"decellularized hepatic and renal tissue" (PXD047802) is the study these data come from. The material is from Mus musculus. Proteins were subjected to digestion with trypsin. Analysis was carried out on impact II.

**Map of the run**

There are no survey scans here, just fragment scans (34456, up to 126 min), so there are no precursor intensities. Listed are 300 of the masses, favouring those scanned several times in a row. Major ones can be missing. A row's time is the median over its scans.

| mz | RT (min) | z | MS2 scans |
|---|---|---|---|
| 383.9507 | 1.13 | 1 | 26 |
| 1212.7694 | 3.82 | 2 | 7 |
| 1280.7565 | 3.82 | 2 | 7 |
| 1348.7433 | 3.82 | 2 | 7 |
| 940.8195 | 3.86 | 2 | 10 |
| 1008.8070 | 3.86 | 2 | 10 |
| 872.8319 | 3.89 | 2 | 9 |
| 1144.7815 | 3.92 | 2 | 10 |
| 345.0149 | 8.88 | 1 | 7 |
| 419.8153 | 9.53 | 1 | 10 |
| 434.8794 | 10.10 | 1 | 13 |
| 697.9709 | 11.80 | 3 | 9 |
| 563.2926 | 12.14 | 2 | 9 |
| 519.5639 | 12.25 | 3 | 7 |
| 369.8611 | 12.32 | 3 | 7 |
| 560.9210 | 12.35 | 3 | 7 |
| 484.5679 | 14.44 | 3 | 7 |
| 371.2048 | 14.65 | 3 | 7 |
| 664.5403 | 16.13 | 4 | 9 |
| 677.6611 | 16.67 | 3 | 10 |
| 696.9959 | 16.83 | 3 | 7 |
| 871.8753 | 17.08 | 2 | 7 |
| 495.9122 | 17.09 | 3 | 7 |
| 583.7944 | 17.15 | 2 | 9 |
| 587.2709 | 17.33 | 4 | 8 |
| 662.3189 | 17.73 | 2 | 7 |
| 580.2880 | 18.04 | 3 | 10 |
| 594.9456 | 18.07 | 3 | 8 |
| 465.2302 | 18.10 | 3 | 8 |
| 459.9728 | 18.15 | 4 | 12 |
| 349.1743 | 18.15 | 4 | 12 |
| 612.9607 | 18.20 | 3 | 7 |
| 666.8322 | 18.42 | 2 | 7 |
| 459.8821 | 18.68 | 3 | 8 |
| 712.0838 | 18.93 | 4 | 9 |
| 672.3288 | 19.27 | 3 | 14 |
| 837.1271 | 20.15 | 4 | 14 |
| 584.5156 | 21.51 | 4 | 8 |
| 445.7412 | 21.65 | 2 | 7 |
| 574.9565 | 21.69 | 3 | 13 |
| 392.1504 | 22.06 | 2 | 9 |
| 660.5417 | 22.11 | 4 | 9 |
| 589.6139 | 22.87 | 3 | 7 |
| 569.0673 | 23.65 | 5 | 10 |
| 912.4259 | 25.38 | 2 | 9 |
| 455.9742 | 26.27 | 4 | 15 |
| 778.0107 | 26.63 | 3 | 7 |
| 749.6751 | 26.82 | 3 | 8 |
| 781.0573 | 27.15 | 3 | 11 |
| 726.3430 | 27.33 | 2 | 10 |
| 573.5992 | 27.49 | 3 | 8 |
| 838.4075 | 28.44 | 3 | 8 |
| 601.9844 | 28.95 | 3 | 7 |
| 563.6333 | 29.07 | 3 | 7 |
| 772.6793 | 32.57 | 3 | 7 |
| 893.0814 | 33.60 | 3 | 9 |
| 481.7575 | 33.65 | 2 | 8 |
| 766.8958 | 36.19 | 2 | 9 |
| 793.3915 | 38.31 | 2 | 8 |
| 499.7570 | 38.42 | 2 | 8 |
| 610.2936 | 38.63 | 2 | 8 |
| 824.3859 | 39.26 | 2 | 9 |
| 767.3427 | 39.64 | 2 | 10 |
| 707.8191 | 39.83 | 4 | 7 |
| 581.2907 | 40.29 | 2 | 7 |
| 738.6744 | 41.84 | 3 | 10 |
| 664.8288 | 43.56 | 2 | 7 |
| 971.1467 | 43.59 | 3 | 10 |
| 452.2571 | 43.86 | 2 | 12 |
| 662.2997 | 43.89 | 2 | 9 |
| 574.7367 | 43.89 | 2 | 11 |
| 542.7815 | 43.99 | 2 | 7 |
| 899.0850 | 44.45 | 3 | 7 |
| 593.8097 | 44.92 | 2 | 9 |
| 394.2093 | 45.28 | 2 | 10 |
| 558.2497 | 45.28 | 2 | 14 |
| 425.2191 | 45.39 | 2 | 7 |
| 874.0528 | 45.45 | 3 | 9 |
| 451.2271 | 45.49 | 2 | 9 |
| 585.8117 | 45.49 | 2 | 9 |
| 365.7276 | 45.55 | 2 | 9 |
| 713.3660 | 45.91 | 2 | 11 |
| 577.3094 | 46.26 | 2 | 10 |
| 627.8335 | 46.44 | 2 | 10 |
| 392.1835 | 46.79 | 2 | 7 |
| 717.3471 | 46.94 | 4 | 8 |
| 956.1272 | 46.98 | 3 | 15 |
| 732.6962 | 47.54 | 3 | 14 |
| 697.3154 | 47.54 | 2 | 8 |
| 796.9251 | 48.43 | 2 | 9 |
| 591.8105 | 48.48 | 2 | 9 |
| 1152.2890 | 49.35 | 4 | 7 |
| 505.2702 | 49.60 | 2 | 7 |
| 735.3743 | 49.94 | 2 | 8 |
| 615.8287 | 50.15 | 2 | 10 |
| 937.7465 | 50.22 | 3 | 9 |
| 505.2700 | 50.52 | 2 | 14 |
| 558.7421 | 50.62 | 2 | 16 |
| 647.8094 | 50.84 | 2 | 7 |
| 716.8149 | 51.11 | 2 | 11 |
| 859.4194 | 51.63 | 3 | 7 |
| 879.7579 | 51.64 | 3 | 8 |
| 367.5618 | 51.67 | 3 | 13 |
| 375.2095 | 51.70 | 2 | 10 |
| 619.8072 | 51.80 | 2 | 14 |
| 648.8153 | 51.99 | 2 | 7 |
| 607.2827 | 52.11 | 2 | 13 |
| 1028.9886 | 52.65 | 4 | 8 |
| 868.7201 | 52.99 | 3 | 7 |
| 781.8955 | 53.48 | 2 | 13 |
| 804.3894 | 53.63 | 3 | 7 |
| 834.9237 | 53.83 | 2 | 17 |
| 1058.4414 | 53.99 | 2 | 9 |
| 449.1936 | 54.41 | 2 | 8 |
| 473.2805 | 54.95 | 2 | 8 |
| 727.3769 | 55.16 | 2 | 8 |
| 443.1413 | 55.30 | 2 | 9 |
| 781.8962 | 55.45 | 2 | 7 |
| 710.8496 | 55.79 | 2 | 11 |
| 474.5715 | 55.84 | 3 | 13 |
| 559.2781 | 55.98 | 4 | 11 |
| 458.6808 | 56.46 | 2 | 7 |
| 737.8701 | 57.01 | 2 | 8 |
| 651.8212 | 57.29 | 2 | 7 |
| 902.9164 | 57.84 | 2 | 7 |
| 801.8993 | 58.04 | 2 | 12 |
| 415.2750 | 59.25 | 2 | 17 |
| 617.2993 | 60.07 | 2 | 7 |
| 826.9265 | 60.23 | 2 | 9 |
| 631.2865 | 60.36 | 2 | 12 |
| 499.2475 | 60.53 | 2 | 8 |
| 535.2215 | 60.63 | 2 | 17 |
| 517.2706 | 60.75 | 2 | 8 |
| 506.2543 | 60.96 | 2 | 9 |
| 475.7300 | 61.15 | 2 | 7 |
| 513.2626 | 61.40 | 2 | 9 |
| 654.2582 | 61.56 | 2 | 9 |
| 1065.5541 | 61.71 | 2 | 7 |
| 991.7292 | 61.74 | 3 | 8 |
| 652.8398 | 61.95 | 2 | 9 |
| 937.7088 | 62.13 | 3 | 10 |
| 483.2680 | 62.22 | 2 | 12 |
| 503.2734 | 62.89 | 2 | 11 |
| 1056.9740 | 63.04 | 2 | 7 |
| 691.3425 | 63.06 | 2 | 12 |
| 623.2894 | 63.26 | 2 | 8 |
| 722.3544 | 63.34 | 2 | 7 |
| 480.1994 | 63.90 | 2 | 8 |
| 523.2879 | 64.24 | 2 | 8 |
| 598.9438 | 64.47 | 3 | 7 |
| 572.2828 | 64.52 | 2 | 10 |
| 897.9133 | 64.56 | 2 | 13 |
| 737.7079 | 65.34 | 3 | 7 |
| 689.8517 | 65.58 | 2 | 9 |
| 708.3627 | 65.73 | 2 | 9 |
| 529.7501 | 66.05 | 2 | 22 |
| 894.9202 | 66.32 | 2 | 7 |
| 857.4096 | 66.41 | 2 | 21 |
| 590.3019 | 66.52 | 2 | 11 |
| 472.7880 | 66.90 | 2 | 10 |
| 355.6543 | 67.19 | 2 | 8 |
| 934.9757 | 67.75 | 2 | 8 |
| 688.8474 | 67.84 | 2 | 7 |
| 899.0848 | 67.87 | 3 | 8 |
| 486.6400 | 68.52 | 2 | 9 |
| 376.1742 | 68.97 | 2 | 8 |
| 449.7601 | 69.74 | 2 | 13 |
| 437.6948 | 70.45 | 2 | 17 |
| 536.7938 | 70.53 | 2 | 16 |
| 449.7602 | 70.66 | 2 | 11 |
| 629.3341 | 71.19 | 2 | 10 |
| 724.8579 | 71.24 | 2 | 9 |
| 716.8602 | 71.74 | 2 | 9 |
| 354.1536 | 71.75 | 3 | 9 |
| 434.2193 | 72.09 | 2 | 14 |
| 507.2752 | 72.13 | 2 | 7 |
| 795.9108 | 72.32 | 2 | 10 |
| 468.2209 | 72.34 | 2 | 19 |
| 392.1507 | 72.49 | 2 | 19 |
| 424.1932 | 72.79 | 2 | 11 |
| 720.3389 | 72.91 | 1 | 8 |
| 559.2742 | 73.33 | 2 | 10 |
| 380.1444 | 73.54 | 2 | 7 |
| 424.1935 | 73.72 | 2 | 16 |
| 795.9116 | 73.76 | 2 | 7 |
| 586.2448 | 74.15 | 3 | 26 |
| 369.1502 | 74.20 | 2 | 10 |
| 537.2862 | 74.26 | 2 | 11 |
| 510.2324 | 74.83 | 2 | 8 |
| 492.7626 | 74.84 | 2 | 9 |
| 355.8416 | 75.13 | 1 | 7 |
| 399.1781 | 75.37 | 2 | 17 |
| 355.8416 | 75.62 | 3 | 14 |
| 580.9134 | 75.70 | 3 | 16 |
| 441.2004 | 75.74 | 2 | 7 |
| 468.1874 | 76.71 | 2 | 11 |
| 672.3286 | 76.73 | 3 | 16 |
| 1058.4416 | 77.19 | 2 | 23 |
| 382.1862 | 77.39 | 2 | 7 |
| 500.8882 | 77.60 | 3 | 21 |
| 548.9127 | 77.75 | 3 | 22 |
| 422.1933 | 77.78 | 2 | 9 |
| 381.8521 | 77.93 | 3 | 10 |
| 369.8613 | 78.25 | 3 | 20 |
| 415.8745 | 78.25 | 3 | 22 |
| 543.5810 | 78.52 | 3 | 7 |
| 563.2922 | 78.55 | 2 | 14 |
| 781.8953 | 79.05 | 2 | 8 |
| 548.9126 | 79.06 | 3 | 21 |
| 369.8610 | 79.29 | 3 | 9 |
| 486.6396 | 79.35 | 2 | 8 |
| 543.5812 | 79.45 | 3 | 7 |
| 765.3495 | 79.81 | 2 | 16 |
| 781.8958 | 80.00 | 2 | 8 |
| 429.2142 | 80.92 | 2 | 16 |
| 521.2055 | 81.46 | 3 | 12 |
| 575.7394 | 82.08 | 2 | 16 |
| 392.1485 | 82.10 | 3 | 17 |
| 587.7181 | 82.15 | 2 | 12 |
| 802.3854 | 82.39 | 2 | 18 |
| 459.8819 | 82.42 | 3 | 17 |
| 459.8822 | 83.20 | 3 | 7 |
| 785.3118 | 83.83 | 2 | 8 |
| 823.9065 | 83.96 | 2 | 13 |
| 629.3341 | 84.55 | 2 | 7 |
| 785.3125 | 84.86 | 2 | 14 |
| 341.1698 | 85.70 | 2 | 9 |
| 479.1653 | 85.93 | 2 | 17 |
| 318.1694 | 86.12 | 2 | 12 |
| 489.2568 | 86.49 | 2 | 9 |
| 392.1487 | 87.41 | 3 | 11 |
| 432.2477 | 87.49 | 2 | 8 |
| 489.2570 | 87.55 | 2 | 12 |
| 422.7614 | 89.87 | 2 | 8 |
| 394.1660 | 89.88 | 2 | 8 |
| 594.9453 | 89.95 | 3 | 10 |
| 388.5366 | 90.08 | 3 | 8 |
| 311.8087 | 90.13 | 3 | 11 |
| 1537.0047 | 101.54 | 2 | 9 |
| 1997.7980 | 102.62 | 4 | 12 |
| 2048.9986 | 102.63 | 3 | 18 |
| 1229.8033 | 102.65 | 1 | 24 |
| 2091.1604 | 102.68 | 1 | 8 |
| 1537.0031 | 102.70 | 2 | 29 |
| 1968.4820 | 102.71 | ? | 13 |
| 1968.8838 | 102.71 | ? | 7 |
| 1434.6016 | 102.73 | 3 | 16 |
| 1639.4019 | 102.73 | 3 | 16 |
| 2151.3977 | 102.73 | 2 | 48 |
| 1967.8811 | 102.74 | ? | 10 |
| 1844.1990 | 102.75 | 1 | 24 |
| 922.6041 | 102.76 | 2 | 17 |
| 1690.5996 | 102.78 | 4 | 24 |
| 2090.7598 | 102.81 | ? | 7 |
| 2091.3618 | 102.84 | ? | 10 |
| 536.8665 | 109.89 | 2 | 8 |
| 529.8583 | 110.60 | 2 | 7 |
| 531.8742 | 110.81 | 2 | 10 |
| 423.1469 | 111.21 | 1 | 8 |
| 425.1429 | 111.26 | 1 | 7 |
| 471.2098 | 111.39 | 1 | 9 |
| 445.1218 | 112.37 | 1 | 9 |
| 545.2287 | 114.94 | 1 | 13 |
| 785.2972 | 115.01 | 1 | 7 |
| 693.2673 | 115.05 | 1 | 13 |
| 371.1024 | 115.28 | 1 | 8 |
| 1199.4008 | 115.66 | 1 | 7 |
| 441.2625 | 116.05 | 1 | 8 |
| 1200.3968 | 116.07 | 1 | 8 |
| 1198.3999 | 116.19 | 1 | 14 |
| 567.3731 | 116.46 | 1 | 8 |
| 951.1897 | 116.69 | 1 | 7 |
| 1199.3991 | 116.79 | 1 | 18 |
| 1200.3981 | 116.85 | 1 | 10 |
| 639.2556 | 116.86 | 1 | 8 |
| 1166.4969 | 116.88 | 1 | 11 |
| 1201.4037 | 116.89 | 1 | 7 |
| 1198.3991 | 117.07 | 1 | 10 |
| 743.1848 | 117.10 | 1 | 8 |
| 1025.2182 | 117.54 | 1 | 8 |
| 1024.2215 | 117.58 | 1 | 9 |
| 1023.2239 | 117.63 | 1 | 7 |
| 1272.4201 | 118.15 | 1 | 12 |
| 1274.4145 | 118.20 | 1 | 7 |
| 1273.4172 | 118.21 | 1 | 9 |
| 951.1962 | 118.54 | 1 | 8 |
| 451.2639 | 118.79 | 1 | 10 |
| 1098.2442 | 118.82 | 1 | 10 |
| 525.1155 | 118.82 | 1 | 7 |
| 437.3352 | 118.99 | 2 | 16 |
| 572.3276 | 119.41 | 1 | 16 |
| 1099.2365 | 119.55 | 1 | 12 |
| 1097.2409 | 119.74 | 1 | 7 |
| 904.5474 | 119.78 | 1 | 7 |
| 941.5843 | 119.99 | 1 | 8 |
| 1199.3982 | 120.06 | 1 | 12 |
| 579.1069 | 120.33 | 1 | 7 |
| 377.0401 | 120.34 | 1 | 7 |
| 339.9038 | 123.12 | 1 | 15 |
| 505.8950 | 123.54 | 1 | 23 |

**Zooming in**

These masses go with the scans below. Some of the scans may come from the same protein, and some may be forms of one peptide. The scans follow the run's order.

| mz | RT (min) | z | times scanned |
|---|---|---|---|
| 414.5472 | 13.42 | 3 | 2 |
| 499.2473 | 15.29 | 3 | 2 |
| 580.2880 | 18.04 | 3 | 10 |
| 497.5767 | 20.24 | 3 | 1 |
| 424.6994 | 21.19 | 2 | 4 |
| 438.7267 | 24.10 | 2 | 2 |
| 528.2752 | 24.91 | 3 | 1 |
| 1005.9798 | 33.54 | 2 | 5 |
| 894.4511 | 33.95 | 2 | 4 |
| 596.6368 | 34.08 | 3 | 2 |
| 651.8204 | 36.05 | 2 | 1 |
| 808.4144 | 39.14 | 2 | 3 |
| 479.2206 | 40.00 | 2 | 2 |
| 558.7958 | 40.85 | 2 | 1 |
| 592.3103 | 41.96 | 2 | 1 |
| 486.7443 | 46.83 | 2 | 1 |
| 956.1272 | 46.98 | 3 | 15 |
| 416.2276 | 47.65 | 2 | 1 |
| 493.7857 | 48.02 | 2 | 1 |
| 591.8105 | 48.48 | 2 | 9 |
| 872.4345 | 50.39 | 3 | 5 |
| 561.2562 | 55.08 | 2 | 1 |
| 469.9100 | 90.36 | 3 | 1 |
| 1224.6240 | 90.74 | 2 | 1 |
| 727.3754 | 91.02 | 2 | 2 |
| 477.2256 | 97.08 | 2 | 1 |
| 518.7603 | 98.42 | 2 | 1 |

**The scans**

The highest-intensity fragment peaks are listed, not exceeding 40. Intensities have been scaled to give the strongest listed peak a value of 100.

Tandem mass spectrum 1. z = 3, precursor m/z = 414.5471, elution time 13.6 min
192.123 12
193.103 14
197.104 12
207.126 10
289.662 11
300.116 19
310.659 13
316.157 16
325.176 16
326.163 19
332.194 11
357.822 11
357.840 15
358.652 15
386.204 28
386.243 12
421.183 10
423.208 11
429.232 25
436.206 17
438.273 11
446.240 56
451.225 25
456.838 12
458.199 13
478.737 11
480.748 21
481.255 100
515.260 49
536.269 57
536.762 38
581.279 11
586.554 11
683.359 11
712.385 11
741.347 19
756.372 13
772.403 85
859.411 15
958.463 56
Fragment assignments: {"y4": 446.240, "y7": 772.403, "y8(2+)": 451.225, "y9": 958.463, "y10(2+)": 536.269, "y10(3+)": 357.840, "y3-NH3": 316.157, "int P(+15.99)GE": 300.116}
Peptide matches:
#1 GLP(+15.99)GEP(+15.99)GRP(+15.99)GTR (prob. 40%)
#2 another sequence or form (prob. 60%)
Source protein: Collagen alpha-4(IV) chain (Col4a4, Q9QZR9), if the peptide is right

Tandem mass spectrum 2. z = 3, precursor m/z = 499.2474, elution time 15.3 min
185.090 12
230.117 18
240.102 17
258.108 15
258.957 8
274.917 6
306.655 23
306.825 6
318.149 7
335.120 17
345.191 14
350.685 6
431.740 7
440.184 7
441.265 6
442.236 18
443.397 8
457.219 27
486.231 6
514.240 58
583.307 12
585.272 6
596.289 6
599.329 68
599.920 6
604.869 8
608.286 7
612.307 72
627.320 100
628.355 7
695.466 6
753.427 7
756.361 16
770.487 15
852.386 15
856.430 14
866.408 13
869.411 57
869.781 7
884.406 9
Fragment assignments: {"y3": 345.191, "y4": 442.236, "y6": 612.307, "y6(2+)": 306.655, "y8": 756.361, "y9": 869.411, "b4": 457.219, "b5": 514.240, "b6": 627.320, "b9": 884.406, "y9-NH3": 852.386, "b4-NH3": 440.184, "b9-H2O": 866.408, "a9": 856.430, "int P(+15.99)GS": 258.108}
Peptide matches:
#1 RGQDGIP(+15.99)GSP(+15.99)GPP(+15.99)GR (prob. 75%)
#2 another sequence or form (prob. 25%)
Source protein: Collagen alpha-4(IV) chain (Col4a4, Q9QZR9), if the peptide is right

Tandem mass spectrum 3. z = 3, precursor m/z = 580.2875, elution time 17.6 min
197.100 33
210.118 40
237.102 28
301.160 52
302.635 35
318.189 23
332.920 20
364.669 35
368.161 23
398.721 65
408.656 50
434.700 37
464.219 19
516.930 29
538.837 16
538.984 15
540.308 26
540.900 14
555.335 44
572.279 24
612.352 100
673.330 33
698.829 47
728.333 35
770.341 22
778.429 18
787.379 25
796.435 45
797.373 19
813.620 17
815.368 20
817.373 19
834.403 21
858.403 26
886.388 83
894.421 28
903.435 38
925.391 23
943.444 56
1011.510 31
Fragment assignments: {"y5": 555.335, "y6": 612.352, "y8": 796.435, "y8(2+)": 398.721, "y11": 1011.510, "b3": 301.160, "b8": 728.333, "b8(2+)": 364.669, "b9": 815.368, "b10": 886.388, "b2-NH3": 197.100, "b10-H2O(2+)": 434.700, "a10": 858.403}
Peptide matches:
#1 RGSP(+15.99)GEAGSAGP(+15.99)AGPP(+15.99)GLR (prob. 35%)
#2 another sequence or form (prob. 65%)
Source protein: Collagen alpha-2(I) chain (Col1a2, Q01149), if the peptide is right

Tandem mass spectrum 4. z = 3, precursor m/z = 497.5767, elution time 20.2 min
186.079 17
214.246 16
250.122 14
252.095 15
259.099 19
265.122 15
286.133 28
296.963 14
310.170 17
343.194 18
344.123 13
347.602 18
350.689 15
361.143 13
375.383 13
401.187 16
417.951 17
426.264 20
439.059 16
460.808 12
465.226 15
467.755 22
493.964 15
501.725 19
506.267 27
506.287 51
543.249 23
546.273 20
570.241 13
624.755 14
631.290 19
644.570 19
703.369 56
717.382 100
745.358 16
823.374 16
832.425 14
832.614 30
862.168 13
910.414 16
Fragment assignments: {"y4": 506.287, "y6": 717.382, "y9(2+)": 546.273}
Peptide matches:
#1 TSPNYPNPNPHPR (prob. 55%)
#2 another sequence or form (prob. 45%)
Source protein: Cubilin (Cubn, Q9JLB4), if the peptide is right

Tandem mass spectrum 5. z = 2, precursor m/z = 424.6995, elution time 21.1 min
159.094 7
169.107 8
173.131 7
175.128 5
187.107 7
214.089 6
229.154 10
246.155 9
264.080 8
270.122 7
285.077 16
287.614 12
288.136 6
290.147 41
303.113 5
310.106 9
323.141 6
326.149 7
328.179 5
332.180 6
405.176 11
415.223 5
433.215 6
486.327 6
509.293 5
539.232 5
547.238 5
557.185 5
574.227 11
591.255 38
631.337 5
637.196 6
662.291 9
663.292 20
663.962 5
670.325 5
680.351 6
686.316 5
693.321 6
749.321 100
Fragment assignments: {"y2": 290.147, "y3": 405.176, "y4": 591.255, "y5": 662.291, "y6": 749.321, "b2": 187.107, "y4-NH3": 574.227, "y4-NH3(2+)": 287.614, "y5-NH3(2+)": 323.141, "immonium W": 159.094}
Peptide matches:
#1 VSAWDDR (prob. 99%)
Source protein: Cytochrome c oxidase subunit 6B1 (Cox6b1, P56391)

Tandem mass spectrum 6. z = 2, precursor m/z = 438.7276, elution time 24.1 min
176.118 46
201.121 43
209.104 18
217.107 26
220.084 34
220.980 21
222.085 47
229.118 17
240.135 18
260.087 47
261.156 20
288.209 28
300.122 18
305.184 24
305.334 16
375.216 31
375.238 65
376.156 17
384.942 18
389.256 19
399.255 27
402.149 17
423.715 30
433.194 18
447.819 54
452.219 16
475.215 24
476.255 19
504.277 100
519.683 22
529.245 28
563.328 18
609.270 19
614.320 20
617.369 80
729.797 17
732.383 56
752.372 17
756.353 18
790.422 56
Fragment assignments: {"y2": 288.209, "y3": 375.238, "y4": 504.277, "y5": 617.369, "y6": 732.383, "b3": 260.087}
Peptide matches:
#1 SGDIESLR (prob. 98%)
Source protein: Collagen alpha-1(XVIII) chain (Col18a1, P39061)

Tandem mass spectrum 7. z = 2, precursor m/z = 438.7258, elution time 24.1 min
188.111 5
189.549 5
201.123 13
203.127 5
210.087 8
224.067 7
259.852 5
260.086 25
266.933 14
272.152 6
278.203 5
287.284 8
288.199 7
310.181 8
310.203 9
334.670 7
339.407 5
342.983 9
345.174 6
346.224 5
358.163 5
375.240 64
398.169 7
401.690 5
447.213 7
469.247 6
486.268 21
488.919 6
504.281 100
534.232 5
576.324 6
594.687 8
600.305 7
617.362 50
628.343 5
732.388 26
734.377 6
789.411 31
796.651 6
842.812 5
The same precursor as scan 6 and at about the same time. Recurring here: scan 6's b3, y3, y4, y5 and y6.
Fragment assignments: {"y2": 288.199, "y3": 375.240, "y4": 504.281, "y5": 617.362, "y6": 732.388, "y7": 789.411, "b3": 260.086, "y4-H2O": 486.268, "int SL": 201.123, "int DIE": 358.163}
Peptide matches:
#1 SGDIESLR (prob. 99%)
Source protein: Collagen alpha-1(XVIII) chain (Col18a1, P39061)

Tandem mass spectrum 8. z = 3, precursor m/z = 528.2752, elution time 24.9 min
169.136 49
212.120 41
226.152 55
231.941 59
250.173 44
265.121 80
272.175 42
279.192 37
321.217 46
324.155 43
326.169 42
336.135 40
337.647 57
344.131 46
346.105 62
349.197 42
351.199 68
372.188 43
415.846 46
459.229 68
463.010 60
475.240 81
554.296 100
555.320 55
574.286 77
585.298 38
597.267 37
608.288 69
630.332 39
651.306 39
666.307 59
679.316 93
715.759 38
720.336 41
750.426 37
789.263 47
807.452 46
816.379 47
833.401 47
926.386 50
Fragment assignments: {"y2": 272.175, "y6": 554.296, "y8": 750.426, "y9": 807.452, "b6": 608.288, "b7": 679.316, "b9": 833.401, "b9-NH3": 816.379}
Peptide matches:
#1 LHGDQGAPGPVGPAGPR (prob. 70%)
#2 another sequence or form (prob. 30%)
Source protein: Collagen alpha-2(I) chain (Col1a2, Q01149), if the peptide is right

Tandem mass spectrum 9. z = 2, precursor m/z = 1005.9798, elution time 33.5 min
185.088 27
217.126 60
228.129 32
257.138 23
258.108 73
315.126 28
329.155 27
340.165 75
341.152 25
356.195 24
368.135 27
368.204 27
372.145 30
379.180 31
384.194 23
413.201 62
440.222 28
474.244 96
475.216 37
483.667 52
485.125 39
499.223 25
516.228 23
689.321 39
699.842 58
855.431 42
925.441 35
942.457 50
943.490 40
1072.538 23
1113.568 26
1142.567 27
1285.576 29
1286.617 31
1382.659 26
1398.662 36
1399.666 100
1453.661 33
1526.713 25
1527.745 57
Fragment assignments: {"y9": 855.431, "y10": 942.457, "y16": 1398.662, "y16(2+)": 699.842, "y18": 1526.713, "b3": 258.108, "b4": 315.126, "y4-H2O": 440.222, "y10-NH3": 925.441}
Peptide matches:
#1 GEAGAVGAP(+15.99)GSAGASGP(+15.99)GGLPGER (prob. 25%)
#2 GEAGAVGAP(+15.99)GSAGASGPGGLP(+15.99)GER (prob. 15%)
#3 another sequence or form (prob. 60%)
Too few site-determining ions to place the modification firmly.
Source protein: Collagen alpha-2(I) chain (Col1a2, Q01149), if the peptide is right

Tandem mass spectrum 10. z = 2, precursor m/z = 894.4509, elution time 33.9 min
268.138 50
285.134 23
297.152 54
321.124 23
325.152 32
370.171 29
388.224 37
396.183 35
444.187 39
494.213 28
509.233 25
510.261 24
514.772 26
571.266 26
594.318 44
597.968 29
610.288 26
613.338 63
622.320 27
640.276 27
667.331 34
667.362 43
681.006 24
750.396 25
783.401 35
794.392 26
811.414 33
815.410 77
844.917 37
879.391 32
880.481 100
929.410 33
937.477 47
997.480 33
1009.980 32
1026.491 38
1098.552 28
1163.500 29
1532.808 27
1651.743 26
Fragment assignments: {"y7": 613.338, "y9": 783.401, "y11": 937.477, "y19(2+)": 815.410, "b7": 610.288}
Peptide matches:
#1 TGPP(+15.99)GPSGIAGPP(+15.99)GPP(+15.99)GAAGK (prob. 30%)
#2 another sequence or form (prob. 70%)
Source protein: Collagen alpha-2(I) chain (Col1a2, Q01149), if the peptide is right

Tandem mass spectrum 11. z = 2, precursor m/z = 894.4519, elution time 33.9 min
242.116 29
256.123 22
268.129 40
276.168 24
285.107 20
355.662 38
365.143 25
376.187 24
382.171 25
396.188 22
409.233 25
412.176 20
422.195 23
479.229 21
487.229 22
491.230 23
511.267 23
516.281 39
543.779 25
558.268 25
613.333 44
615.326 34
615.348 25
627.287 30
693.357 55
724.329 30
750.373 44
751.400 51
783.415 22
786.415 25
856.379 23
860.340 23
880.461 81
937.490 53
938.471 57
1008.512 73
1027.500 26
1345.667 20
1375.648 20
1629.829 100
Fragment assignments: {"y6": 516.281, "y7": 613.333, "y9": 783.415, "y10": 880.461, "y11": 937.490, "y12": 1008.512, "y19": 1629.829, "y16-NH3": 1345.667, "int GPS": 242.116, "int GPP(+15.99)": 268.129}
Peptide matches:
#1 TGPP(+15.99)GPSGIAGPP(+15.99)GPP(+15.99)GAAGK (prob. 35%)
#2 another sequence or form (prob. 65%)
Source protein: Collagen alpha-2(I) chain (Col1a2, Q01149), if the peptide is right

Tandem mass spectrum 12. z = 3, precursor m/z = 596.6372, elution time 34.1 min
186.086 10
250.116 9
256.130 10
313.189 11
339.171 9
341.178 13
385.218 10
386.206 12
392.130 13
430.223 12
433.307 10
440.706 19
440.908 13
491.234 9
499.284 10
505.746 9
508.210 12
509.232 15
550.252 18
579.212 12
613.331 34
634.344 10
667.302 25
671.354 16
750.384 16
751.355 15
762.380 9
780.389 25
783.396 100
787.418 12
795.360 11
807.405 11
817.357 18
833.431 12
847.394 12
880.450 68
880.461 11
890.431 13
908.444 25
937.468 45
Fragment assignments: {"y7": 613.331, "y9": 783.396, "y10": 880.450, "y11": 937.468, "b3": 256.130, "b8": 667.302, "b9": 780.389, "b11": 908.444, "y5-NH3": 386.206, "b9-H2O": 762.380, "b11-H2O": 890.431, "int PP(+15.99)GPSG": 509.232}
Peptide matches:
#1 TGPP(+15.99)GPSGIAGPP(+15.99)GPP(+15.99)GAAGK (prob. 35%)
#2 another sequence or form (prob. 65%)
Source protein: Collagen alpha-2(I) chain (Col1a2, Q01149), if the peptide is right

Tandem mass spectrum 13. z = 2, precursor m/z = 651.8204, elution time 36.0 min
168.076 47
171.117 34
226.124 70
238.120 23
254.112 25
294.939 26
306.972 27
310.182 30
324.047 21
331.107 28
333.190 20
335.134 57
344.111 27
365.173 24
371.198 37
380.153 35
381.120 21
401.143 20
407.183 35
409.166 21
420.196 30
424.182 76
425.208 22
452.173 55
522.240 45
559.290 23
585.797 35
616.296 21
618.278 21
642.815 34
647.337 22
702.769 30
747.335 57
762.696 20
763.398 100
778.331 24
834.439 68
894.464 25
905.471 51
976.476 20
Fragment assignments: {"y2": 310.182, "y3": 425.208, "y7": 763.398, "y8": 834.439, "y9": 905.471, "y11(2+)": 559.290, "b2-H2O": 168.076, "b4-H2O": 380.153, "b5-NH3": 452.173, "b6-H2O": 522.240, "b9-H2O": 747.335, "precursor-H2O(2+)": 642.815}
Peptide matches:
#1 QGPDAAPGALDYK (prob. 99%)
Source protein: Alpha-actinin-4 (Actn4, P57780)

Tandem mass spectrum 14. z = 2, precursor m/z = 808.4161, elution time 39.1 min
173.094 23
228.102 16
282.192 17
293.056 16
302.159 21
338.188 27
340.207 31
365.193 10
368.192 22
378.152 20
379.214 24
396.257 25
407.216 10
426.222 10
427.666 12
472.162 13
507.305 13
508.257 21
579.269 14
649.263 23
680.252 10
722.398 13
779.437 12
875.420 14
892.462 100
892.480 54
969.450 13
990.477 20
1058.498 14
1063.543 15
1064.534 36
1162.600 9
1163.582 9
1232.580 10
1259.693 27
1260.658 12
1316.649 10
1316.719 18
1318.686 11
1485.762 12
Fragment assignments: {"y8": 722.398, "y10": 892.462, "y12": 1063.543, "y13": 1162.600, "y15": 1316.649, "y10-NH3": 875.420, "int PVGN": 368.192}
Peptide matches:
#1 GELGPVGNP(+15.99)GPAGPAGPR (prob. 40%)
#2 another sequence or form (prob. 60%)
Source protein: Collagen alpha-2(I) chain (Col1a2, Q01149), if the peptide is right

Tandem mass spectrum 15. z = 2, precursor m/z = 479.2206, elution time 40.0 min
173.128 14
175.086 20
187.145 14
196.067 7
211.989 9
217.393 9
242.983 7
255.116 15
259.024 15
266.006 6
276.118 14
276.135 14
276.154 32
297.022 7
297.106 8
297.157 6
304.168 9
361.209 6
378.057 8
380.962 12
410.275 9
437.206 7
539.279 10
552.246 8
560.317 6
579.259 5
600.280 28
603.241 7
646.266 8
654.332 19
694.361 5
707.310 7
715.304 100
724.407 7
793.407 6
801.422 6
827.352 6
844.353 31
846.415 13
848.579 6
Fragment assignments: {"y2": 297.106, "y4": 600.280, "y5": 715.304, "y6": 844.353}
Peptide matches:
#1 LEDFRDY (prob. 95%)
Source protein: Alpha-actinin-4 (Actn4, P57780) (or a close relative)

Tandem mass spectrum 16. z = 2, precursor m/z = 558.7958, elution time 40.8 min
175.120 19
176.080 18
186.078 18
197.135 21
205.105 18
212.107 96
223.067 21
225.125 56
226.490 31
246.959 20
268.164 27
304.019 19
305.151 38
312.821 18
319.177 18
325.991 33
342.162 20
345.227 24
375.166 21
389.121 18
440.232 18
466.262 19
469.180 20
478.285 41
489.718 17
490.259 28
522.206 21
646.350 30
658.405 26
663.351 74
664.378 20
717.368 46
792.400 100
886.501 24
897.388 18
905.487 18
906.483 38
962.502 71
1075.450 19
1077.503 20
Fragment assignments: {"y1": 175.120, "y4": 478.285, "y6": 663.351, "y7": 792.400, "y8": 905.487, "y9": 962.502, "b3": 212.107, "int PGI": 268.164}
Peptide matches:
#1 GPGIEGQGVFR (prob. 99%)
Source protein: Filamin-A (Flna, Q8BTM8)

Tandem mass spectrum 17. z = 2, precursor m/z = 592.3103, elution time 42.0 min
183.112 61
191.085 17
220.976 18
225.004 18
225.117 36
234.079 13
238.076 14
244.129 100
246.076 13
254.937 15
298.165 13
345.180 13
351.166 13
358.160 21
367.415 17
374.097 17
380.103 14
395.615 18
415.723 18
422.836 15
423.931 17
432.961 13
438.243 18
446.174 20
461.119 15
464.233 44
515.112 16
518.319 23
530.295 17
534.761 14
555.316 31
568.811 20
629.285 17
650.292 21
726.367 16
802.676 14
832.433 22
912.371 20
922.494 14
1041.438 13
Fragment assignments: {"y2": 244.129, "y3": 345.180, "y5": 555.316, "b7": 726.367, "y8-H2O": 832.433, "b9-H2O": 922.494}
Peptide matches:
#1 YGLSAHPITPQ (prob. 45%)
#2 another sequence or form (prob. 55%)
Source protein: Sterol carrier protein 2 (Scp2, P32020), if the peptide is right

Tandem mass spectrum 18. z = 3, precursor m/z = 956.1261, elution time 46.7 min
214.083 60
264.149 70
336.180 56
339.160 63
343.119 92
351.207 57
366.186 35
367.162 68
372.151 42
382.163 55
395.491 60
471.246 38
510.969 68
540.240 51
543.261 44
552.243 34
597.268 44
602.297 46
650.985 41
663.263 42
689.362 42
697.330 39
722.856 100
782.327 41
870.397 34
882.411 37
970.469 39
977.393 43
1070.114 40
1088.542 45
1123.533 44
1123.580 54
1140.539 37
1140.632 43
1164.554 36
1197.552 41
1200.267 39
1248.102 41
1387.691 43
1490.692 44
Fragment assignments: no ion series assigned
Peptide matches: unassigned

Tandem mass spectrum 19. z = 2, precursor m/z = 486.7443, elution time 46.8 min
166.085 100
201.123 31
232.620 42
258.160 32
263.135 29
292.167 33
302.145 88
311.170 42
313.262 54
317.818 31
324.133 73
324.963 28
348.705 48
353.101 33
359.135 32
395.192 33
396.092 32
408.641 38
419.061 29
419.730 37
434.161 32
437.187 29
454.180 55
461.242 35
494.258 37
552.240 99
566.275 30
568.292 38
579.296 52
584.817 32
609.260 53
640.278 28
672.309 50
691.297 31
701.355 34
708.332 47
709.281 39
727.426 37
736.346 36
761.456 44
Fragment assignments: {"y1": 166.085, "b3": 324.133, "b5": 552.240, "b7": 708.332, "b8-H2O(2+)": 395.192}
Peptide matches:
#1 EGHEVVGVF (prob. 90%)
Source protein: Cytosolic 10-formyltetrahydrofolate dehydrogenase (Aldh1l1, Q8R0Y6)

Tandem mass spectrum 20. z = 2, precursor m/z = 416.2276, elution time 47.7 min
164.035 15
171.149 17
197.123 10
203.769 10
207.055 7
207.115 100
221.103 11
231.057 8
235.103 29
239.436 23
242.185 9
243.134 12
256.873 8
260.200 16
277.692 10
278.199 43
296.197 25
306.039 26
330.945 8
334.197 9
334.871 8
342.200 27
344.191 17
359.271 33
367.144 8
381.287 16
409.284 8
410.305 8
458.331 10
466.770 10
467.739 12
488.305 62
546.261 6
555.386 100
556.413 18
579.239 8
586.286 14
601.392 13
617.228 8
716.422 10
Fragment assignments: {"y2": 260.200, "y4": 488.305, "y5": 601.392, "y6": 716.422, "b2": 231.057, "y2-H2O": 242.185}
Peptide matches:
#1 DDIIDLK (prob. 70%)
#2 another sequence or form (prob. 30%)
Source protein: Cubilin (Cubn, Q9JLB4) (or a close relative), if the peptide is right

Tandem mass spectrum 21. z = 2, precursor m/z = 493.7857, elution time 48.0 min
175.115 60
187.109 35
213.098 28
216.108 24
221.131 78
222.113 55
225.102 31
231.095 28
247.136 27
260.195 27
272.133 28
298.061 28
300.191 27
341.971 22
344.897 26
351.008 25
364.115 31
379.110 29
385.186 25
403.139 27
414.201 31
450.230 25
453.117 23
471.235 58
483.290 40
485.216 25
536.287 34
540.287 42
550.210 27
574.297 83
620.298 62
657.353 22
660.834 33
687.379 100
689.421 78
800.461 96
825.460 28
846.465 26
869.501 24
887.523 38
Fragment assignments: {"y5": 574.297, "y6": 687.379, "y7": 800.461, "b2": 187.109, "b3": 300.191}
Peptide matches:
#1 VSILDNGLR (prob. 55%)
#2 another sequence or form (prob. 45%)
Source protein: Cytochrome b-c1 complex subunit 1, mitochondrial (Uqcrc1, Q9CZ13), if the peptide is right

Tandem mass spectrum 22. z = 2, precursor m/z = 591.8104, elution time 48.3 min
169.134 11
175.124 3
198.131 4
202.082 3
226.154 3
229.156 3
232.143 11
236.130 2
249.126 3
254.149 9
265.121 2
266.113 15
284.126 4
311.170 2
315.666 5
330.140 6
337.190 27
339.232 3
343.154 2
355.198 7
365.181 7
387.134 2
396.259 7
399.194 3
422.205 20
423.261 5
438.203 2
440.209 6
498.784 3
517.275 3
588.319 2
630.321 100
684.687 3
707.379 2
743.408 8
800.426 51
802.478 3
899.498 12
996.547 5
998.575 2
Fragment assignments: {"y10": 899.498, "y11": 996.547, "y11(2+)": 498.784, "b3": 284.126, "b5": 438.203, "b3-H2O": 266.113}
Peptide matches:
#1 EGPPGVAGQKGSV (prob. 45%)
#2 another sequence or form (prob. 55%)
Source protein: Collagen alpha-1(XVIII) chain (Col18a1, P39061), if the peptide is right

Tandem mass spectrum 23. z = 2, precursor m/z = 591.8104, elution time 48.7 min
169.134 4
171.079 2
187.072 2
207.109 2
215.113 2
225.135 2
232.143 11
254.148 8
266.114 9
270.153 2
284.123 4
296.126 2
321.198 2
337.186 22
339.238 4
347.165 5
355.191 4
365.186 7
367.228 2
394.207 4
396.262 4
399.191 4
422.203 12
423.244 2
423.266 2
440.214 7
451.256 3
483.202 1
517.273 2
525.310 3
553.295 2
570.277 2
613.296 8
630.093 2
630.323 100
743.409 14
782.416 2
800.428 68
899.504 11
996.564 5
Fragment assignments: no ion series assigned
Peptide matches: unknown

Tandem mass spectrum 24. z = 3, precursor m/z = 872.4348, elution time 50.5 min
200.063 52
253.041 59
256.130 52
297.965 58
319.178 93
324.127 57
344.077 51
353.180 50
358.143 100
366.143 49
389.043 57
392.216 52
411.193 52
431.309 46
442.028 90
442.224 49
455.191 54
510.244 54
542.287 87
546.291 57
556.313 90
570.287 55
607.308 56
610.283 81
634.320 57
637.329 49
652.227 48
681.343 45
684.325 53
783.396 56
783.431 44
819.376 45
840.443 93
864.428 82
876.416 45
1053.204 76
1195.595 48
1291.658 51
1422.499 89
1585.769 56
Fragment assignments: {"y3": 319.178, "y14": 1291.658, "b4": 358.143, "b6": 570.287, "y14-H2O(2+)": 637.329, "b7-NH3": 610.283, "b10-H2O": 864.428, "int GPT": 256.130}
Peptide matches:
#1 GENGIVGPTGSVGAAGPSGPNGPP(+15.99)GPVGSR (prob. 30%)
#2 another sequence or form (prob. 70%)
Source protein: Collagen alpha-2(I) chain (Col1a2, Q01149), if the peptide is right

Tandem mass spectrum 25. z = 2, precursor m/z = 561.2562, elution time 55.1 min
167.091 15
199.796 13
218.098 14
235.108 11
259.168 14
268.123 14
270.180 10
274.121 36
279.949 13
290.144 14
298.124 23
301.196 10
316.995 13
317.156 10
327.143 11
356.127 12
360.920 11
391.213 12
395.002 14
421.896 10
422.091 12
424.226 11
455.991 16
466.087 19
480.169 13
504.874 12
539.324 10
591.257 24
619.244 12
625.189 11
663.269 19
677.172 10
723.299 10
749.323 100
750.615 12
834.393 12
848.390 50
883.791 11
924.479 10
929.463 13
Relative to scan 5, the neutral mass is about 273.11 Da heavier. Recurring here: that scan's y2, y4 and y6.
Fragment assignments: {"y2": 290.144, "y4": 591.257, "y6": 749.323, "y7": 848.390, "b2": 274.121}
Peptide matches:
#1 SWVSAWDDR (prob. 98%)
Source protein: Cytochrome c oxidase subunit 6B1 (Cox6b1, P56391)

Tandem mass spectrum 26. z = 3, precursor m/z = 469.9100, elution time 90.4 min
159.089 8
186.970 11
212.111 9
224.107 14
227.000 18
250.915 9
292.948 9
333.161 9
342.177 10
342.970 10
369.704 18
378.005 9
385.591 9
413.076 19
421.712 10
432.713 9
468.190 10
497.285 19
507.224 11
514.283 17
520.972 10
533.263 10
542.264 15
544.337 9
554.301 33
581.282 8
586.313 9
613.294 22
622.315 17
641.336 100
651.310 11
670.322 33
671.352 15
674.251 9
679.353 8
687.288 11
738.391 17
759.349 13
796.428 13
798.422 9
Fragment assignments: {"y5": 497.285, "y6": 554.301, "y7": 641.336, "y8": 738.391, "y8(2+)": 369.704, "b6": 542.264, "b7": 613.294, "b8": 670.322}
Peptide matches:
#1 RGEAGAAGPSGPAGPR (prob. 90%)
Source protein: Collagen alpha-2(I) chain (Col1a2, Q01149)

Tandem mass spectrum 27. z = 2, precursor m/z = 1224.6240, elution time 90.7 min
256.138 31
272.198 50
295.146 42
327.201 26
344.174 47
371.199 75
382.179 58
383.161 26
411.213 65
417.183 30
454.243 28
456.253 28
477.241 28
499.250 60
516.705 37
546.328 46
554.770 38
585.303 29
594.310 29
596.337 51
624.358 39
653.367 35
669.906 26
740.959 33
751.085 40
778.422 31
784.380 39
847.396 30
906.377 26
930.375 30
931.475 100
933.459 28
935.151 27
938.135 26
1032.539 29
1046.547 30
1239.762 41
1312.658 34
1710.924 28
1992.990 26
Fragment assignments: {"y6": 546.328, "y10": 931.475, "y14": 1312.658, "y22": 1992.990, "b5": 456.253}
Peptide matches:
#1 GEVGLP(+15.99)GLSGPVGPP(+15.99)GNP(+15.99)GTNGLTGAK (prob. 35%)
#2 another sequence or form (prob. 65%)
Source protein: Collagen alpha-2(I) chain (Col1a2, Q01149), if the peptide is right

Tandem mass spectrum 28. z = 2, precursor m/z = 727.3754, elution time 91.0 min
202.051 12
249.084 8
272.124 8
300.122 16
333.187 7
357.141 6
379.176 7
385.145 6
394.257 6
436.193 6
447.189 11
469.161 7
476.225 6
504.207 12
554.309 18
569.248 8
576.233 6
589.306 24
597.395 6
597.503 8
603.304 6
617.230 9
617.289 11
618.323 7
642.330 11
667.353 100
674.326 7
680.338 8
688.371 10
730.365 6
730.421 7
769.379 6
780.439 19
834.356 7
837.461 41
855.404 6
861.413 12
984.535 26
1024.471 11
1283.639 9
Fragment assignments: {"y6": 554.309, "y7": 667.353, "y8": 780.439, "y9": 837.461, "y10": 984.535, "y13": 1283.639, "y13(2+)": 642.330, "b6": 617.289, "b7": 674.326, "b8-H2O": 769.379, "int P(+15.99)GE": 300.122, "int P(+15.99)GEF": 447.189, "int P(+15.99)GEFG": 504.207}
Peptide matches:
#1 GLP(+15.99)GEFGLP(+15.99)GPAGPR (prob. 40%)
#2 another sequence or form (prob. 60%)
Source protein: Collagen alpha-2(I) chain (Col1a2, Q01149), if the peptide is right

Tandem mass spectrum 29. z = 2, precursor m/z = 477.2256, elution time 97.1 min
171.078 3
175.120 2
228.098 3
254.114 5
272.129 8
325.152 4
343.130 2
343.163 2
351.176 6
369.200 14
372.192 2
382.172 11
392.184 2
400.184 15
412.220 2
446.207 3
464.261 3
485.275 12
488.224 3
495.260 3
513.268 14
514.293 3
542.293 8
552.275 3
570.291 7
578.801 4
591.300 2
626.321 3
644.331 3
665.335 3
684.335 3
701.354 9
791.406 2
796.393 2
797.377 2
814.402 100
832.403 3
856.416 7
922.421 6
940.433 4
Fragment assignments: {"y1": 175.120, "y7(2+)": 343.163}
Peptide matches:
#1 NPGSDGPPGR (prob. 35%)
#2 another sequence or form (prob. 65%)
Source protein: Collagen alpha-2(I) chain (Col1a2, Q01149), if the peptide is right

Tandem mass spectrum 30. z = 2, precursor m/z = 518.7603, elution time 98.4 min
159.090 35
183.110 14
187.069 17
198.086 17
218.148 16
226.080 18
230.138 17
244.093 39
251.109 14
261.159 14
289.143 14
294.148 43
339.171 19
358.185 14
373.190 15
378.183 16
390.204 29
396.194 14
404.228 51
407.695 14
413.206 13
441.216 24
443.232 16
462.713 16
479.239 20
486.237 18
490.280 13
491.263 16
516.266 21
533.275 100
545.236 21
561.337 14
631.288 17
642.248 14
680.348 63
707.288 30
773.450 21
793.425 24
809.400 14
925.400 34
Fragment assignments: {"y2": 218.148, "y3": 404.228, "y4": 533.275, "y5": 680.348, "y6": 793.425, "b2": 244.093, "b2-H2O": 226.080, "b3-H2O": 339.171, "b4-H2O": 486.237, "int LF": 261.159, "int LFE": 390.204, "immonium W": 159.090}
Peptide matches:
#1 ENLFEWAK (prob. 99%)
Source protein: Peroxisomal acyl-coenzyme A oxidase 1 (Acox1, Q9R0H0)

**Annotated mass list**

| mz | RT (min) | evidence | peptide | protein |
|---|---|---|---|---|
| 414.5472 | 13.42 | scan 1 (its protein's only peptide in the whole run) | GLP(+15.99)GEP(+15.99)GRP(+15.99)GTR (only a guess) | Col4a4, if the peptide is right (rests on one peptide) |
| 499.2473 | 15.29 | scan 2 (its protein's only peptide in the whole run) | RGQDGIP(+15.99)GSP(+15.99)GPP(+15.99)GR (uncertain) | Col4a4, if the peptide is right (rests on one peptide) |
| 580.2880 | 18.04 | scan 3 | RGSP(+15.99)GEAGSAGP(+15.99)AGPP(+15.99)GLR (only a guess) | Col1a2, if the peptide is right |
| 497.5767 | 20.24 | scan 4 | TSPNYPNPNPHPR (uncertain) | Cubn, if the peptide is right |
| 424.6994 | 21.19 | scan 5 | VSAWDDR | Cox6b1 |
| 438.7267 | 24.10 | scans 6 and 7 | SGDIESLR | Col18a1 |
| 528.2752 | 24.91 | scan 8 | LHGDQGAPGPVGPAGPR (uncertain) | Col1a2, if the peptide is right |
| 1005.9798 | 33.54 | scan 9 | GEAGAVGAP(+15.99)GSAGASGP(+15.99)GGLPGER (only a guess) | Col1a2, if the peptide is right |
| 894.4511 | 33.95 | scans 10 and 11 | TGPP(+15.99)GPSGIAGPP(+15.99)GPP(+15.99)GAAGK (only a guess) | Col1a2, if the peptide is right |
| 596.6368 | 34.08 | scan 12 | TGPP(+15.99)GPSGIAGPP(+15.99)GPP(+15.99)GAAGK (only a guess) | Col1a2, if the peptide is right |
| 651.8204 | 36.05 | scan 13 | QGPDAAPGALDYK | Actn4 |
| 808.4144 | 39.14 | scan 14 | GELGPVGNP(+15.99)GPAGPAGPR (only a guess) | Col1a2, if the peptide is right |
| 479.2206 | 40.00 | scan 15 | LEDFRDY | Actn4 (or a close relative) |
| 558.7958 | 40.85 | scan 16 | GPGIEGQGVFR | Flna |
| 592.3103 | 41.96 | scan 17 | YGLSAHPITPQ (only a guess) | Scp2, if the peptide is right |
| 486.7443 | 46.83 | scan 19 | EGHEVVGVF | Aldh1l1 |
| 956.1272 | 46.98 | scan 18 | no label | - |
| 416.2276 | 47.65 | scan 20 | DDIIDLK (uncertain) | Cubn (or a close relative), if the peptide is right |
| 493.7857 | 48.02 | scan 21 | VSILDNGLR (uncertain) | Uqcrc1, if the peptide is right |
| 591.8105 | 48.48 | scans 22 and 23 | EGPPGVAGQKGSV (only a guess) | Col18a1, if the peptide is right |
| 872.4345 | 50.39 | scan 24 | GENGIVGPTGSVGAAGPSGPNGPP(+15.99)GPVGSR (only a guess) | Col1a2, if the peptide is right |
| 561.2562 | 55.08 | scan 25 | SWVSAWDDR | Cox6b1 |
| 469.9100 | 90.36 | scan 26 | RGEAGAAGPSGPAGPR | Col1a2 |
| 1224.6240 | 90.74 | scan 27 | GEVGLP(+15.99)GLSGPVGPP(+15.99)GNP(+15.99)GTNGLTGAK (only a guess) | Col1a2, if the peptide is right |
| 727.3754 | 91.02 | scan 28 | GLP(+15.99)GEFGLP(+15.99)GPAGPR (only a guess) | Col1a2, if the peptide is right |
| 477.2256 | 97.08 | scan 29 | NPGSDGPPGR (only a guess) | Col1a2, if the peptide is right |
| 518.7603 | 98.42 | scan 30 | ENLFEWAK | Acox1 |

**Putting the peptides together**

- Scans 5 and 25: 2 peptides of Cytochrome c oxidase subunit 6B1 (Cox6b1, P56391). These scans cover residues 68-76 of its 86 residues.
- Scans 13 and 15: 2 peptides of Alpha-actinin-4 (Actn4, P57780). These scans cover residues 333-339 and 888-900 of its 912 residues. 1 of the peptides could also come from a close relative.